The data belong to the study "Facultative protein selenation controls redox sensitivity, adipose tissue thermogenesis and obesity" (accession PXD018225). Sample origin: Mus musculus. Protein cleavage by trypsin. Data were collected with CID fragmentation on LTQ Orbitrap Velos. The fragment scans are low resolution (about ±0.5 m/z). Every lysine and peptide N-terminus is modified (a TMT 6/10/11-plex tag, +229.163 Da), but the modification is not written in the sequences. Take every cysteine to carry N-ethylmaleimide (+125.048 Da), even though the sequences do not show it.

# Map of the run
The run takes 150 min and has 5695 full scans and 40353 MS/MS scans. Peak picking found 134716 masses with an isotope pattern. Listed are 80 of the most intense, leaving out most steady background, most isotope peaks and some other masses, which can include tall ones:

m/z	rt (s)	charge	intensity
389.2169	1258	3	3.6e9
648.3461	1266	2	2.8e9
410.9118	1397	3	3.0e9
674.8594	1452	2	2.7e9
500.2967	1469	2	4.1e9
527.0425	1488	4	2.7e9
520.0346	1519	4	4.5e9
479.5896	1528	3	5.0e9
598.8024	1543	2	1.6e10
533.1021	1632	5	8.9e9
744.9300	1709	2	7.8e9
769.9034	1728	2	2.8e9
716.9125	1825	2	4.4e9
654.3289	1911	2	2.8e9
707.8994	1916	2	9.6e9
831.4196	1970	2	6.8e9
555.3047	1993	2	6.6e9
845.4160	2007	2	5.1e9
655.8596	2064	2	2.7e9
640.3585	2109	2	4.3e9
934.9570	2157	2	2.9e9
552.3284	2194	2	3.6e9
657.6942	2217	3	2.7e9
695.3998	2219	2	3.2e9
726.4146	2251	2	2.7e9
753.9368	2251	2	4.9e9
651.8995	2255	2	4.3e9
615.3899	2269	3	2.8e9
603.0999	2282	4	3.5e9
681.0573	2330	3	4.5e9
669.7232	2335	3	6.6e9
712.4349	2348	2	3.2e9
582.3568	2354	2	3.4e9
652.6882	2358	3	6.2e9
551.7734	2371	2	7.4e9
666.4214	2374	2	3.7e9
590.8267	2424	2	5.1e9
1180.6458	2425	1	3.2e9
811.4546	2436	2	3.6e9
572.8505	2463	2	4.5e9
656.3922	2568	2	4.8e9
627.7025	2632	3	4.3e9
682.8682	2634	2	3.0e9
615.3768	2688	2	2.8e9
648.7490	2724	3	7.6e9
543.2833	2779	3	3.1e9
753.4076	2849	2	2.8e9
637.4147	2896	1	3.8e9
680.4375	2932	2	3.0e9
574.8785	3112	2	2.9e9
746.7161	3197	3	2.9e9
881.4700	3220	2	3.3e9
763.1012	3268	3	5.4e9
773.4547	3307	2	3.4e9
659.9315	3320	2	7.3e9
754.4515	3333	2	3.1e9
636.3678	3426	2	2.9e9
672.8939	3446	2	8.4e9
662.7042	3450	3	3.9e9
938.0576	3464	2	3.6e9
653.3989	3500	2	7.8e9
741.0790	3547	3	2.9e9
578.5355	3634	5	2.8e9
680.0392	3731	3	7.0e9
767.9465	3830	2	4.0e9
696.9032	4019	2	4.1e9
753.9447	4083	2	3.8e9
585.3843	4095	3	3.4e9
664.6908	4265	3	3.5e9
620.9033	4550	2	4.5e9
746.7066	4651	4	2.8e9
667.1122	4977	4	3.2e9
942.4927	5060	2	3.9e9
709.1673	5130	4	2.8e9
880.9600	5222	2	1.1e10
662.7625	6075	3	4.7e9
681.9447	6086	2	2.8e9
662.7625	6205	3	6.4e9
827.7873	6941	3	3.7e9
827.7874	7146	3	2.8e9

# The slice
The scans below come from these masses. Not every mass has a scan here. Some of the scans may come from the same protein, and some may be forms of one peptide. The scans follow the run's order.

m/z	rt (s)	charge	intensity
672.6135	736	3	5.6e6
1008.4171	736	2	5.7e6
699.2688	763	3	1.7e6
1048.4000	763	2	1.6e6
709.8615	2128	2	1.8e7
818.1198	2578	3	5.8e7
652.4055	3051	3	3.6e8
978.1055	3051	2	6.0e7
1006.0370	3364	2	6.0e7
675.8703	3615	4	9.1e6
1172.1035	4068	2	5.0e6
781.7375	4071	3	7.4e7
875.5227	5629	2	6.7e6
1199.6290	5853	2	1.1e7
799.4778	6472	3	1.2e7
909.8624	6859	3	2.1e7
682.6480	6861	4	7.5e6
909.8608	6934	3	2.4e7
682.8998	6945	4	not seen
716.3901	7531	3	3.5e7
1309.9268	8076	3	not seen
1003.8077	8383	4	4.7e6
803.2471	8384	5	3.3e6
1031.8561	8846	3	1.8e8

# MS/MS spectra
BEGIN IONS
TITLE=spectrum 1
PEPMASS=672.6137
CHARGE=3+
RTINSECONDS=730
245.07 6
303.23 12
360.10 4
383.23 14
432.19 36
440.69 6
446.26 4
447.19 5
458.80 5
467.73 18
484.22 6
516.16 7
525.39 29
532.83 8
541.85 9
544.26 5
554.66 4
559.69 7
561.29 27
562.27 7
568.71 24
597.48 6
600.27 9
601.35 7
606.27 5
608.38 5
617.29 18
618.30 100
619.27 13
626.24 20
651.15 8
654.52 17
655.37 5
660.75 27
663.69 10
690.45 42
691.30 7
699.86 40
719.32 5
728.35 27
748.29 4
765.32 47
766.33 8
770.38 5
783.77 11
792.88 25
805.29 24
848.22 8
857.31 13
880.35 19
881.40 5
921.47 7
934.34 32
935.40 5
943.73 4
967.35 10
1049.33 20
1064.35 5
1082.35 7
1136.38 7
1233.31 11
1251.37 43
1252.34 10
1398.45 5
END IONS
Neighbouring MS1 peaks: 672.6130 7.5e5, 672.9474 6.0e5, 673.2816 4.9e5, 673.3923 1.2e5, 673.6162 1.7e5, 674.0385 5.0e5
Annotated peaks: 303.23 y2 +QR, 618.30 y5 +GEE, 765.32 y6 +F, 383.23 y6^2, 880.35 y7 +D, 440.69 y7^2, 967.35 y8 +S, 484.22 y8^2, 1082.35 y9 +D, 541.85 y9^2, 606.27 y10^2 +E, 663.69 y11^2 +D, 805.29 b5, 934.34 b6 +E, 467.73 b6^2, 1049.33 b7 +D, 525.39 b7^2, 1136.38 b8 +S, 568.71 b8^2, 1251.37 b9 +D, 626.24 b9^2, 1398.45 b10 +F, 699.86 b10^2, 857.31 b13^2 +GEE, 921.47 b14^2 +Q, 600.27 y5-H2O, 748.29 y6-NH3, 532.83 y9-H2O^2, 516.16 b7-H2O^2, 559.69 b8-H2O^2, 617.29 b9-H2O^2, 432.19 y3 or b2, 561.29 b3 or y4, 690.45 b4 or b10-H2O^2, 728.35 y12^2 or b11^2, 783.77 b12-H2O^2 or y13-H2O^2, 792.88 y13^2 or b12^2, 619.27 y5 13C, 766.33 y6 13C, 881.40 y7 13C, 935.40 b6 13C, 1252.34 b9 13C
Plausible peptides:
* SDEEDEDSDFGEEQR (99%)
Source protein: Glycerol-3-phosphate acyltransferase 1, mitochondrial (Gpam, Q61586)

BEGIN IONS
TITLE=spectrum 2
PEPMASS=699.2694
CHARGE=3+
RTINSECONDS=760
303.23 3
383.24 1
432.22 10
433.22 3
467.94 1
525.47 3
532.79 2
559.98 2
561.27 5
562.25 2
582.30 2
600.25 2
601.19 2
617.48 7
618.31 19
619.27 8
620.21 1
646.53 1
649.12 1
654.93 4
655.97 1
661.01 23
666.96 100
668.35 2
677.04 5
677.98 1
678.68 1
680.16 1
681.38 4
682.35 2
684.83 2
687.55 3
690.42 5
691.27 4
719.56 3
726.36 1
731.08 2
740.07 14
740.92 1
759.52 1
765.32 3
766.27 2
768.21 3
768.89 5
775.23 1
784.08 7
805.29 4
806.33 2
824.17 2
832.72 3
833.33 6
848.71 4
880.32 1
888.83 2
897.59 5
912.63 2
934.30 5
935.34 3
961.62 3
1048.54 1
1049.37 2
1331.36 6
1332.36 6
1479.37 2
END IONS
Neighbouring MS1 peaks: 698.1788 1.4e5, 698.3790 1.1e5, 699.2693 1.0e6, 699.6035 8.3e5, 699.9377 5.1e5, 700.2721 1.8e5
Relative to scan 1, this peptide measures about 79.97 Da heavier. Shared peaks include that scan's b5, b6, b7, y2, y5 and y6. Shifted by that mass, divided by the ion's charge: scan 1's b9 to 1331.36, b10^2 to 740.07.
Annotated peaks: 303.23 y2 +QR, 618.31 y5 +GEE, 765.32 y6 +F, 690.42 b4, 805.29 b5 +D, 934.30 b6 +E, 1049.37 b7 +D, 1331.36 b9 +S[Phospho]D, 740.07 b10^2 +F, 532.79 y9-H3PO4^2, 654.93 y11-H3PO4^2, 617.48 b9-H3PO4^2, 432.22 y3 or b2, 666.96 prec-H3PO4^3, 619.27 y5 13C, 766.27 y6 13C, 806.33 b5 13C, 935.34 b6 13C, 1332.36 b9 13C
Plausible peptides:
* SDEEDEDS[Phospho]DFGEEQR (99%)
Source protein: Glycerol-3-phosphate acyltransferase 1, mitochondrial (Gpam, Q61586)

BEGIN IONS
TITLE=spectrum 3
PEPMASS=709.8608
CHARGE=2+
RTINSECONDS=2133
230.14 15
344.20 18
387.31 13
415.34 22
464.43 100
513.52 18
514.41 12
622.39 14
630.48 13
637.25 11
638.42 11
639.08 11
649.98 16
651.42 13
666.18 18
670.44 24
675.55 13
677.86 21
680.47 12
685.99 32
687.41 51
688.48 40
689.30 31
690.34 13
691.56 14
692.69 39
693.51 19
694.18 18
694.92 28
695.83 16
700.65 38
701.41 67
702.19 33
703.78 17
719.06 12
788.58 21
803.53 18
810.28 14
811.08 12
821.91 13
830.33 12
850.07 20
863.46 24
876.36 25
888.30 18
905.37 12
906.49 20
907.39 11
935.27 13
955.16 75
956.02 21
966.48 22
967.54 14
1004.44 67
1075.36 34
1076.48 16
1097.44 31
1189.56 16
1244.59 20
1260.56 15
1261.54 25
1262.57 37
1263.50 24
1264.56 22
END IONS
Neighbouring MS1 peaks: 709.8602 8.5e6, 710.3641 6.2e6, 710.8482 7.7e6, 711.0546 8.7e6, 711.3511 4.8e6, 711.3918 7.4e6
Annotated peaks: 1004.44 y7, 1075.36 y8 +A, 344.20 b1 +N, 415.34 b2 +A, 803.53 b5 +PYQ, 966.48 b6 +Y, 1097.44 b7 +M, 1244.59 b8 +F, 387.31 a2, 700.65 prec-H2O^2, 967.54 b6 13C, 1076.48 y8 13C
Plausible peptides:
* NAPYQYMFR (99%)
Source protein: Inositol 1,4,5-trisphosphate-gated calcium channel ITPR3 (Itpr3, P70227)

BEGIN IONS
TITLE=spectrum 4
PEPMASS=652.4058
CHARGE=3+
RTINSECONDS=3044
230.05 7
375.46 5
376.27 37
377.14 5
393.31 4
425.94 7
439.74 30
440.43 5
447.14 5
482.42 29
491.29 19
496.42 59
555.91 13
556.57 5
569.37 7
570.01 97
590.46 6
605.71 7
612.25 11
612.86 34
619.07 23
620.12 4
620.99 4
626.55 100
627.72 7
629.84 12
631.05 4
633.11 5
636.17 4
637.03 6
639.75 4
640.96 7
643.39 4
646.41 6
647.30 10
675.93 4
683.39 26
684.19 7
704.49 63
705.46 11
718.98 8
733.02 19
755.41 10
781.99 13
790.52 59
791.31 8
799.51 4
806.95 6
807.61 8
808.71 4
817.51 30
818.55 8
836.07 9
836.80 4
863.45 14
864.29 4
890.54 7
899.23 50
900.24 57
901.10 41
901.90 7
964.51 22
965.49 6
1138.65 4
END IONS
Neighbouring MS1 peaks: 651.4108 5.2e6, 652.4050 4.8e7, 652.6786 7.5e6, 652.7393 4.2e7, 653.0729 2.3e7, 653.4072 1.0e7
Annotated peaks: 376.27 y1 +K, 491.29 y2 +D, 590.46 y3 +V, 647.30 y4 +G, 704.49 y5 +G, 817.51 y6 +L, 964.51 y7 +F, 393.31 b1 +Y, 439.74 b3^2 +KQ, 496.42 b4^2 +I, 1138.65 b5 +F, 570.01 b5^2, 626.55 b6^2 +L, 683.39 b8^2 +GG, 733.02 b9^2 +V, 790.52 b10^2 +D, 799.51 y6-H2O, 377.14 y1 13C, 705.46 y5 13C, 818.55 y6 13C, 965.49 y7 13C
Plausible peptides:
* YKQIFLGGVDK (99%)
Source protein: ADP/ATP translocase 2 (Slc25a5, P51881)

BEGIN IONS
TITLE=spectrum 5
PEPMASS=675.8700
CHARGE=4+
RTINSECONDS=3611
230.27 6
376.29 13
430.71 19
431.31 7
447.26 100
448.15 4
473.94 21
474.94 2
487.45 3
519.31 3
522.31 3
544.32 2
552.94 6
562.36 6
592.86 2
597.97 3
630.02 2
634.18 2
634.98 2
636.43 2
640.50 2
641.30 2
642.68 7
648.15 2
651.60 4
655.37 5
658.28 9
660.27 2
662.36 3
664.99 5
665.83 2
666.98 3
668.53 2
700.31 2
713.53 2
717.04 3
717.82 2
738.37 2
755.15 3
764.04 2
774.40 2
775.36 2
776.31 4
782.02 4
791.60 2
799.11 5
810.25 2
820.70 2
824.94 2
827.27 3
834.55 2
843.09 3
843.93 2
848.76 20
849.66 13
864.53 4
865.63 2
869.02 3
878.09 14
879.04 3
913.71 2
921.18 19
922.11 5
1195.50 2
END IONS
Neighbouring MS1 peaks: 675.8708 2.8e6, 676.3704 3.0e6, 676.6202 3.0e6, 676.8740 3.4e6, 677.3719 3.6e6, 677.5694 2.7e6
Annotated peaks: 376.29 y1 +K, 473.94 y4^2 +CWR, 666.98 y8^2, 799.11 y10^2 +YT, 864.53 y11^2 +M, 921.18 y12^2 +I, 430.71 b4^2, 487.45 b5^2 +I, 552.94 b6^2 +M, 764.04 b10^2, 820.70 b11^2 +L, 878.09 b12^2 +D, 658.28 y8-H2O^2 or y8-NH3^2
Plausible peptides:
* KGTDIMYTGTLDCWRK (98%)
Source protein: ADP/ATP translocase 2 (Slc25a5, P51881)

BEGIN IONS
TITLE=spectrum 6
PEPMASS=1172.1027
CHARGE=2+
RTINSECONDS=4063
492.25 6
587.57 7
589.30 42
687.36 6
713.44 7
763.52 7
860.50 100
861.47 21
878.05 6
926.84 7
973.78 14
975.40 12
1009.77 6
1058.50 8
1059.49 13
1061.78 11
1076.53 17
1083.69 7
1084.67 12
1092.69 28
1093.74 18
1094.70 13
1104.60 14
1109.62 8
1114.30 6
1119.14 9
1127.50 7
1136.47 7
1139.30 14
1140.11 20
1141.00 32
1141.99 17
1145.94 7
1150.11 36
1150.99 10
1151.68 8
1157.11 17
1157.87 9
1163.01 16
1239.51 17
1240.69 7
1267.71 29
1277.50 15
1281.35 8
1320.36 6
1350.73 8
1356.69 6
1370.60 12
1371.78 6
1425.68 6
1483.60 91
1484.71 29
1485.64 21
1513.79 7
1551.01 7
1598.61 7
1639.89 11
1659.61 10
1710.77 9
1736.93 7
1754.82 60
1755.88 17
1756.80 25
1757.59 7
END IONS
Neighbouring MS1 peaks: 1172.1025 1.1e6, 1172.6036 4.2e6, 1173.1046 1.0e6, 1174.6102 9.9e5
Annotated peaks: 589.30 y3 +CWR, 975.40 y7, 1076.53 y8 +T, 1239.51 y9 +Y, 1370.60 y10 +M, 1483.60 y11 +I, 1598.61 y12 +D, 1756.80 y14 +GT, 587.57 b1 +K, 860.50 b4 +GTD, 973.78 b5 +I, 1104.60 b6 +M, 1267.71 b7 +Y, 1425.68 b9 +TG, 713.44 b9^2, 1639.89 b11 +TL, 1754.82 b12 +D, 878.05 b12^2, 687.36 y4-NH3, 1058.50 y8-H2O, 1059.49 y8-NH3, 1350.73 b8-H2O, 1736.93 b12-H2O, 1163.01 prec-H2O^2, 861.47 b4 13C, 1240.69 y9 13C, 1371.78 y10 13C, 1484.71 y11 13C, 1755.88 b12 13C
Plausible peptides:
* KGTDIMYTGTLDCWR (99%)
Source protein: ADP/ATP translocase 2 (Slc25a5, P51881)

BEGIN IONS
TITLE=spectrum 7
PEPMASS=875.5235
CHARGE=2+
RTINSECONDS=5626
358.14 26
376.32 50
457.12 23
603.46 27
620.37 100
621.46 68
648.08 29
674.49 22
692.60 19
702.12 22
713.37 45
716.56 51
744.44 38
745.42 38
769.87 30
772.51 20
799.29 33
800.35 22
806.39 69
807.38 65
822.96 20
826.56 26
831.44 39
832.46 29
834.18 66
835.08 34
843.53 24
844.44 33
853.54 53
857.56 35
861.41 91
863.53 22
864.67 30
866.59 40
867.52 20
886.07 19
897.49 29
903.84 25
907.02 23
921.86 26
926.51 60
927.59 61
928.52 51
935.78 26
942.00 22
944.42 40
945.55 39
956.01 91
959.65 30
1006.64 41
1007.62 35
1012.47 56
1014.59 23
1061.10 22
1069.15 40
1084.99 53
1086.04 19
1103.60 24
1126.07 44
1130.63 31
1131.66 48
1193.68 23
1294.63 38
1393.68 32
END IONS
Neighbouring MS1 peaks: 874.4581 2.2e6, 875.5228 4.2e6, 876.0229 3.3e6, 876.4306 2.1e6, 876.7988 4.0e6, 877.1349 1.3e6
Annotated peaks: 376.32 y1 +K, 620.37 y3 +PF, 806.39 y4 +W, 1006.64 y6 +SI, 358.14 b1 +Q, 457.12 b2 +V, 744.44 b5 +TSV, 831.44 b6 +S, 944.42 b7 +I, 1130.63 b8 +W, 603.46 y3-NH3, 866.59 prec-H2O^2
Plausible peptides:
* QVTSVSIWPFK (99%)
Source protein: E3 ubiquitin-protein ligase TRIM34A (Trim34a, Q99PP6) (or a close relative)

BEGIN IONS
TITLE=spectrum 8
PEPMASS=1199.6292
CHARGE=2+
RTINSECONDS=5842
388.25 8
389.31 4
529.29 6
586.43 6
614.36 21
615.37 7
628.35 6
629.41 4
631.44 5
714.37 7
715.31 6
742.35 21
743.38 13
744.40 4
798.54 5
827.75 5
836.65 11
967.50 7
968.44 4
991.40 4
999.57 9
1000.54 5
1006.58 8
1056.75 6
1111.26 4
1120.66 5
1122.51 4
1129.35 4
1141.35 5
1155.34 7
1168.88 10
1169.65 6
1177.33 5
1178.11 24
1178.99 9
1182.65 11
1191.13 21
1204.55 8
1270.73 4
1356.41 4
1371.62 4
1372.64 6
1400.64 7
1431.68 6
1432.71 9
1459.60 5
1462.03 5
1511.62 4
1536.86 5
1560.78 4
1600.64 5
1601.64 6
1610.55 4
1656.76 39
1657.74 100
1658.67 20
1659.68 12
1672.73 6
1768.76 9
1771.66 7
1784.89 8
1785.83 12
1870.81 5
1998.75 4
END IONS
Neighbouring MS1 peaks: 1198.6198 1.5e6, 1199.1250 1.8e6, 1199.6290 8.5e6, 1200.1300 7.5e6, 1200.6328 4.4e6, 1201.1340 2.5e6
Annotated peaks: 529.29 y4, 628.35 y5 +V, 798.54 y7 +AV, 999.57 y9 +SN, 1431.68 y12 +CGF, 1656.76 y14 +PQ, 1784.89 y15 +Q, 1056.75 y18^2 +TPE, 388.25 b2 +GT, 614.36 b4 +PE, 742.35 b5 +Q, 967.50 b7 +PQ, 1600.64 b12, 586.43 a4, 714.37 a5, 1371.62 a10, 615.37 b4 13C, 743.38 b5 13C, 968.44 b7 13C, 1000.54 y9 13C, 1601.64 b12 13C
Plausible peptides:
* GTPEQPQCGFSNAVVQILR (99%)
Source protein: Glutaredoxin-related protein 5, mitochondrial (Glrx5, Q80Y14)

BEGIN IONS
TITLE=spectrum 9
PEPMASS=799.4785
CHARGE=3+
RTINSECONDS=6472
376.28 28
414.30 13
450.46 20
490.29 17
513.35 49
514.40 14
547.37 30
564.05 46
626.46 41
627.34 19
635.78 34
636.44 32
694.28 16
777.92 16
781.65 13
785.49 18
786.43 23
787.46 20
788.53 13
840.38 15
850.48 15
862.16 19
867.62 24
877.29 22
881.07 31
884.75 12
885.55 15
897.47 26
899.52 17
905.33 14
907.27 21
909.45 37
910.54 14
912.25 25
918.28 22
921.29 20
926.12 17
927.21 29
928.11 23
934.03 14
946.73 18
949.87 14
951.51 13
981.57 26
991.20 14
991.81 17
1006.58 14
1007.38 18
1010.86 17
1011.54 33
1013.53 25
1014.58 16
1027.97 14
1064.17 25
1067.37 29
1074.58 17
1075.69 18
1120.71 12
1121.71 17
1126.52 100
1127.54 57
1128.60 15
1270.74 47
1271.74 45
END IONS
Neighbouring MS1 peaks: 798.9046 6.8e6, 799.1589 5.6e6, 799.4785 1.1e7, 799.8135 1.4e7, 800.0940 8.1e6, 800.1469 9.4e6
Annotated peaks: 376.28 y1 +K, 513.35 y2 +H, 626.46 y3 +I, 1074.58 y7, 1270.74 y9 +PV, 635.78 y9^2, 414.30 b2 +IA, 786.43 b6, 899.52 b7 +L, 1013.53 b8 +N, 1126.52 b9 +I, 564.05 b9^2, 1011.54 b17^2, 514.40 y2 13C, 627.34 y3 13C, 1014.58 b8 13C, 1127.54 b9 13C, 1271.74 y9 13C
Plausible peptides:
* IASGNNLNIPVFSTLIHK (99%)
Source protein: Glycerol-3-phosphate acyltransferase 1, mitochondrial (Gpam, Q61586)

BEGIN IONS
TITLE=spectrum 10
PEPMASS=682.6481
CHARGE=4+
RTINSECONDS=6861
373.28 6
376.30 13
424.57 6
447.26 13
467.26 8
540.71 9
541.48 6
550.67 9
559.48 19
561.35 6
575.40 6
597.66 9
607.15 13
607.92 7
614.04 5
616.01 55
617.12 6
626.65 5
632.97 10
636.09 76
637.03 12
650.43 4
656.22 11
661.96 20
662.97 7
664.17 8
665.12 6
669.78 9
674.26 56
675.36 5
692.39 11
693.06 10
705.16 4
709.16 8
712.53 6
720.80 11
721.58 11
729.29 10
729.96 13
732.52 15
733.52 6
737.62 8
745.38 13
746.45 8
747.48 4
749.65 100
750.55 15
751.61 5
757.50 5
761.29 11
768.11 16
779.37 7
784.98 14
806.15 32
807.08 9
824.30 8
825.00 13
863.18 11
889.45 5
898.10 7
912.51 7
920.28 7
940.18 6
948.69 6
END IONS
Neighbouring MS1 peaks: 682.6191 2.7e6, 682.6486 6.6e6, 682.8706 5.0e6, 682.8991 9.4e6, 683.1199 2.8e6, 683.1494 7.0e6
Against scan 9, this peptide measures about 331.15 Da heavier. Shared peaks include that scan's y1 and y9^2. Moved by the same mass, divided by the ion's charge: that scan's b2 to 745.38 (b5 here), b9^2 to 729.29 (b12^2 here).
Annotated peaks: 376.30 y1 +K, 636.09 y9^2, 692.39 y10^2 +I, 749.65 y11^2 +N, 806.15 y12^2 +L, 863.18 y13^2 +N, 948.69 y15^2 +GN, 632.97 y15^3, 661.96 y16^3 +S, 561.35 b3 +APY, 674.26 b4 +I, 745.38 b5 +A, 889.45 b7 +SG, 616.01 b10^2 +NNL, 729.29 b12^2 +NI, 675.36 b4 13C, 746.45 b5 13C
Plausible peptides:
* APYIASGNNLNIPVFSTLIHK (99%)
Source protein: Glycerol-3-phosphate acyltransferase 1, mitochondrial (Gpam, Q61586)

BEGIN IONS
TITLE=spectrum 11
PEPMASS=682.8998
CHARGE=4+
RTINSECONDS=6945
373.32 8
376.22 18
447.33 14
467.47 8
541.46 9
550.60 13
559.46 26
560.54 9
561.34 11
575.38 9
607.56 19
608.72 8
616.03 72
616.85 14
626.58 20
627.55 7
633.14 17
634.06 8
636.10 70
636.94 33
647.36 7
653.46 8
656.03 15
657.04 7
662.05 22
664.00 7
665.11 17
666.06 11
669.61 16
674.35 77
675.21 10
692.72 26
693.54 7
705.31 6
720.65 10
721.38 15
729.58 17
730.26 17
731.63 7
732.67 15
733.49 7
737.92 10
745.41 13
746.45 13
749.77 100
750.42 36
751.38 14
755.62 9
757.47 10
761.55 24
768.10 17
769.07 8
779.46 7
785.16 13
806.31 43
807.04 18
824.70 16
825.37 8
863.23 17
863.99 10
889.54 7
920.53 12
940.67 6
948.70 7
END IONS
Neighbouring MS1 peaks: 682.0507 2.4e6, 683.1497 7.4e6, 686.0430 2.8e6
Annotated peaks: 376.22 y1 +K, 626.58 y3 +IH, 636.10 y9^2, 692.72 y10^2 +I, 749.77 y11^2 +N, 806.31 y12^2 +L, 863.23 y13^2 +N, 948.70 y15^2 +GN, 561.34 b3 +APY, 674.35 b4 +I, 745.41 b5 +A, 889.54 b7 +SG, 616.03 b10^2 +NNL, 729.58 b12^2 +NI, 664.00 b11-H2O^2, 627.55 y3 13C, 675.21 b4 13C
Plausible peptides:
* APYIASGNNLNIPVFSTLIHK isolated at M+1 (98%)
Source protein: Glycerol-3-phosphate acyltransferase 1, mitochondrial (Gpam, Q61586)

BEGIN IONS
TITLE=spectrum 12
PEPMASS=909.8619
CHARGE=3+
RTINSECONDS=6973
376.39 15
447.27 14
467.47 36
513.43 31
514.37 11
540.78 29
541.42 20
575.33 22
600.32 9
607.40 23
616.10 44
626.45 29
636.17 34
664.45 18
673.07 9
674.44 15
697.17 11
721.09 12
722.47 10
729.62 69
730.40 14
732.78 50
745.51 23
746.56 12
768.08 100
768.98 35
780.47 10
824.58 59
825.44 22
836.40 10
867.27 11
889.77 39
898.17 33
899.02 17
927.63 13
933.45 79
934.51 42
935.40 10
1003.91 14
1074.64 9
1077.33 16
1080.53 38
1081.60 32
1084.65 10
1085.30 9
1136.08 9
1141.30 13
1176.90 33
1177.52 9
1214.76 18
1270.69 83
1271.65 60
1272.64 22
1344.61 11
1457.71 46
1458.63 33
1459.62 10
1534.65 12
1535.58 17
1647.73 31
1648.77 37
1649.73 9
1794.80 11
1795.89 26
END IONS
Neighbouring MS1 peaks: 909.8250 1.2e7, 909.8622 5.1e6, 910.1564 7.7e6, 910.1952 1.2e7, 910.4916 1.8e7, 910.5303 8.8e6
The same neutral mass as scan 10, in a different charge state, but 2 min later. Recurring here: scan 10's b4, b5, b7, b10^2, b12^2, y1 and y9^2.
Annotated peaks: 376.39 y1 +K, 513.43 y2 +H, 626.45 y3 +I, 927.63 y6 +STL, 1074.64 y7 +F, 1270.69 y9 +PV, 636.17 y9^2, 674.44 b4, 745.51 b5 +A, 889.77 b7 +SG, 616.10 b10^2 +NNL, 1344.61 b11 +N, 673.07 b11^2, 1457.71 b12 +I, 729.62 b12^2, 1176.90 b20^2, 722.47 y4-NH3, 514.37 y2 13C, 746.56 b5 13C, 1271.65 y9 13C, 1458.63 b12 13C
Plausible peptides:
* APYIASGNNLNIPVFSTLIHK (99%)
Source protein: Glycerol-3-phosphate acyltransferase 1, mitochondrial (Gpam, Q61586)

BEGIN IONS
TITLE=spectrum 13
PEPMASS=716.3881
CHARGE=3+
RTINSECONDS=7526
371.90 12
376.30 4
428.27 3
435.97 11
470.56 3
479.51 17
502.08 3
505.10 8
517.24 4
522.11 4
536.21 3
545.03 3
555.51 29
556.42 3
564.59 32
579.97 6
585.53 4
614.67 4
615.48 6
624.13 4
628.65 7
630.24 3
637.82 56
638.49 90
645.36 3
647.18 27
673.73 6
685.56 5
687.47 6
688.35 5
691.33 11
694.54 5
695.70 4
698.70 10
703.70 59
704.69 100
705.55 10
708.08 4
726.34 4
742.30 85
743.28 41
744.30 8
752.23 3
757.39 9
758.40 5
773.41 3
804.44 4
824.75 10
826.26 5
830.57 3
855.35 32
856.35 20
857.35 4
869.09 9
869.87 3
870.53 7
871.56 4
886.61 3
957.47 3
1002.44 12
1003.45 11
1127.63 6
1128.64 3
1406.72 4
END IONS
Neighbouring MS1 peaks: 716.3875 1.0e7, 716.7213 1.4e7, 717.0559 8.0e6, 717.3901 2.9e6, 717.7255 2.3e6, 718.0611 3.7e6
Annotated peaks: 517.24 y3 +CNR, 645.36 y4 +Q, 742.30 y5 +P, 371.90 y5^2, 855.35 y6 +L, 428.27 y6^2, 1002.44 y7 +F, 757.39 b5, 870.53 b6 +L, 435.97 b6^2, 957.47 b7 +S, 479.51 b7^2, 647.18 b10^2 +STF, 703.70 b11^2 +L, 1127.63 b9-H2O, 564.59 b9-H2O^2, 637.82 b10-H2O^2, 743.28 y5 13C, 758.40 b5 13C, 856.35 y6 13C, 871.56 b6 13C, 1128.64 b9-H2O 13C
Plausible peptides:
* VSVLELSSTFLPQCNR (99%)
Source protein: Glycerol-3-phosphate acyltransferase 1, mitochondrial (Gpam, Q61586)

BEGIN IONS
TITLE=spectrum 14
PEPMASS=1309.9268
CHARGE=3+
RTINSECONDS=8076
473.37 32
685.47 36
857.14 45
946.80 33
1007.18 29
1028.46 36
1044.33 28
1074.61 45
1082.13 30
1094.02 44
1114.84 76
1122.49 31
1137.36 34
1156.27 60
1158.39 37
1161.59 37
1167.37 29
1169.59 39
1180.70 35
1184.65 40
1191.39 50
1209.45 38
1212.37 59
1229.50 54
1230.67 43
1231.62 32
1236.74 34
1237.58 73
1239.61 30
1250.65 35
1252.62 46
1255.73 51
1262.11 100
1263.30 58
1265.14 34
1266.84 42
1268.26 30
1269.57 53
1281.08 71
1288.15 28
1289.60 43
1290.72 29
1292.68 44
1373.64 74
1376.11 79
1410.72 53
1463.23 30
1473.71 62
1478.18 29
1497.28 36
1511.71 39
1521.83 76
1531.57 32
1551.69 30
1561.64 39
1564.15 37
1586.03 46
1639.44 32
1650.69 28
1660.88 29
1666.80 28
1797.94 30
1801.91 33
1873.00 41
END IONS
Annotated peaks: -
Plausible peptides: unknown

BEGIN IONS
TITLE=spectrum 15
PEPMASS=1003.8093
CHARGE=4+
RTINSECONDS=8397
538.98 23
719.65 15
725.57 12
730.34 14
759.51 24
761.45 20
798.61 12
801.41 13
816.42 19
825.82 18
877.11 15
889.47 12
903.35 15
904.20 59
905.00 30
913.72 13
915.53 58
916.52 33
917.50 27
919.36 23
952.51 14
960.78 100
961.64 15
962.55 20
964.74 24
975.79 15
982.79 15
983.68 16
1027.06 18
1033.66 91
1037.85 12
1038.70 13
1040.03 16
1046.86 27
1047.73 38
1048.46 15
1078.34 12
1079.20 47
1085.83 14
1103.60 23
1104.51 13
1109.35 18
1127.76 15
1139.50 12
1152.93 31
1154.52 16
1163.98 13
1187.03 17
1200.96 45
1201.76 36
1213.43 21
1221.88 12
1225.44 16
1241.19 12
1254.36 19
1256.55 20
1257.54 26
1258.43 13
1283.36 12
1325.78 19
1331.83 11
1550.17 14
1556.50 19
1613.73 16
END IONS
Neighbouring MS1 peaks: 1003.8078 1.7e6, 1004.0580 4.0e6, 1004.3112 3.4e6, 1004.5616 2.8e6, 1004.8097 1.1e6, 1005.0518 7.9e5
Annotated peaks: 975.79 y4, 538.98 y5^2 +T, 761.45 y10^2, 904.20 y13^2 +GVE, 960.78 y14^2 +L, 719.65 y16^3 +HV, 1200.96 y18^2 +PF, 1033.66 y24^3, 759.51 b5, 816.42 b6 +G, 915.53 b7 +V, 1256.55 b10 +PED, 1103.60 b18^2, 916.52 b7 13C
Plausible peptides:
* LLTMAGVPEDELNPFHVLGVEATASDTELKK (99%)
Source protein: DnaJ homolog subfamily C member 14 (Dnajc14, Q921R4)

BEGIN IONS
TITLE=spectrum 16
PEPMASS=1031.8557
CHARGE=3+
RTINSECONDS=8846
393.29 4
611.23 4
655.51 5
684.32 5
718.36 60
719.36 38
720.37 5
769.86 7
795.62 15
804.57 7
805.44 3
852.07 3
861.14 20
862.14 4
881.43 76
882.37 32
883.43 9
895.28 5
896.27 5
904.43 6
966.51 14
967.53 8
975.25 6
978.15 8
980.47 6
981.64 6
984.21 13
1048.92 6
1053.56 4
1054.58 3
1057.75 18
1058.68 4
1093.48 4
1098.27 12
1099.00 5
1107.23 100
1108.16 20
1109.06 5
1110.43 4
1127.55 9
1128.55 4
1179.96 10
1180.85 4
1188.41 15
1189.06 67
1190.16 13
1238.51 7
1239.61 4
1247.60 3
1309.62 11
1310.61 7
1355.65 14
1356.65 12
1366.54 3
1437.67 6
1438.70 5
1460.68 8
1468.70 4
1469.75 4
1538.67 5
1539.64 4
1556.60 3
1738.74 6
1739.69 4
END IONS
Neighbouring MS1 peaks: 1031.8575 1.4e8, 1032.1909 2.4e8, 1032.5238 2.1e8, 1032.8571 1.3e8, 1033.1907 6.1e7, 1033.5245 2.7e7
Annotated peaks: 718.36 y6, 881.43 y7 +Y, 980.47 y8 +V, 1127.55 y9 +F, 1355.65 y10 +C, 1468.70 y11 +L, 611.23 b3 +YFA, 966.51 b7, 1053.56 b8 +S, 1238.51 b11 +GGA, 1309.62 b12 +A, 1366.54 b13 +G, 1437.67 b14 +A, 769.86 b15^2 +T, 1738.74 b17 +SL, 984.21 b18^2 +C, 1057.75 b19^2 +F, 1107.23 b20^2 +V, 1189.06 b21^2 +Y, 1093.48 b9-NH3, 804.57 b16-H2O^2, 861.14 b17-H2O^2, 1098.27 b20-H2O^2, 1179.96 b21-H2O^2 or b21-NH3^2, 882.37 y7 13C, 967.53 b7 13C, 1054.58 b8 13C, 1128.55 y9 13C, 1239.61 b11 13C, 1310.61 b12 13C, 1356.65 y10 13C, 1438.70 b14 13C, 1469.75 y11 13C, 1739.69 b17 13C
Plausible peptides:
* YFAGNLASGGAAGATSLCFVYPLDFAR (99%)
Source protein: ADP/ATP translocase 2 (Slc25a5, P51881) (or a close relative)

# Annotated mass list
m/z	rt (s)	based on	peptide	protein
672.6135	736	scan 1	SDEEDEDSDFGEEQR	Gpam
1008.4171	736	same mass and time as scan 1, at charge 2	SDEEDEDSDFGEEQR	Gpam
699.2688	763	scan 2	SDEEDEDS[Phospho]DFGEEQR	Gpam
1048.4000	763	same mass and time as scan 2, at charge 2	SDEEDEDS[Phospho]DFGEEQR	Gpam
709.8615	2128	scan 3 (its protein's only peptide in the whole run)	NAPYQYMFR	Itpr3 (rests on one peptide)
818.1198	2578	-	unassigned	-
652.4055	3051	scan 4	YKQIFLGGVDK	Slc25a5
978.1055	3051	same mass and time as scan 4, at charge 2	YKQIFLGGVDK	Slc25a5
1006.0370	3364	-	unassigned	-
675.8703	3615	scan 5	KGTDIMYTGTLDCWRK	Slc25a5
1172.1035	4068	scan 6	KGTDIMYTGTLDCWR	Slc25a5
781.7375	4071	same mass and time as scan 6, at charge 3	KGTDIMYTGTLDCWR	Slc25a5
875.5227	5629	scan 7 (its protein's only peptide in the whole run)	QVTSVSIWPFK	Trim34a (or a close relative) (rests on one peptide)
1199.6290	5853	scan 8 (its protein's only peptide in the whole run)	GTPEQPQCGFSNAVVQILR	Glrx5 (rests on one peptide)
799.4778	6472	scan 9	IASGNNLNIPVFSTLIHK	Gpam
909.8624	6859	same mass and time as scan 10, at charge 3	APYIASGNNLNIPVFSTLIHK	Gpam
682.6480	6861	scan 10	APYIASGNNLNIPVFSTLIHK	Gpam
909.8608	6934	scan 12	APYIASGNNLNIPVFSTLIHK	Gpam
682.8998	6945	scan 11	APYIASGNNLNIPVFSTLIHK isolated at M+1	Gpam
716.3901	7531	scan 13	VSVLELSSTFLPQCNR	Gpam
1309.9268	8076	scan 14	unassigned	-
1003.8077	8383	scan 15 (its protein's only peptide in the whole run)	LLTMAGVPEDELNPFHVLGVEATASDTELKK	Dnajc14 (rests on one peptide)
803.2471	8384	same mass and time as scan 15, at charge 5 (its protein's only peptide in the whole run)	LLTMAGVPEDELNPFHVLGVEATASDTELKK	Dnajc14 (rests on one peptide)
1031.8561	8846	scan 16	YFAGNLASGGAAGATSLCFVYPLDFAR	Slc25a5 (or a close relative)

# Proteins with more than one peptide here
- Scans 1, 2, 9, 10, 11, 12 and 13: 4 peptides of Glycerol-3-phosphate acyltransferase 1, mitochondrial (Gpam, Q61586). These scans cover residues 250-270, 687-701 and 799-814 of its 827 residues.
- Scans 4, 5, 6 and 16: 4 peptides of ADP/ATP translocase 2 (Slc25a5, P51881). These scans cover residues 95-105, 112-138 and 245-260 of its 298 residues. 1 of the peptides could also come from a close relative.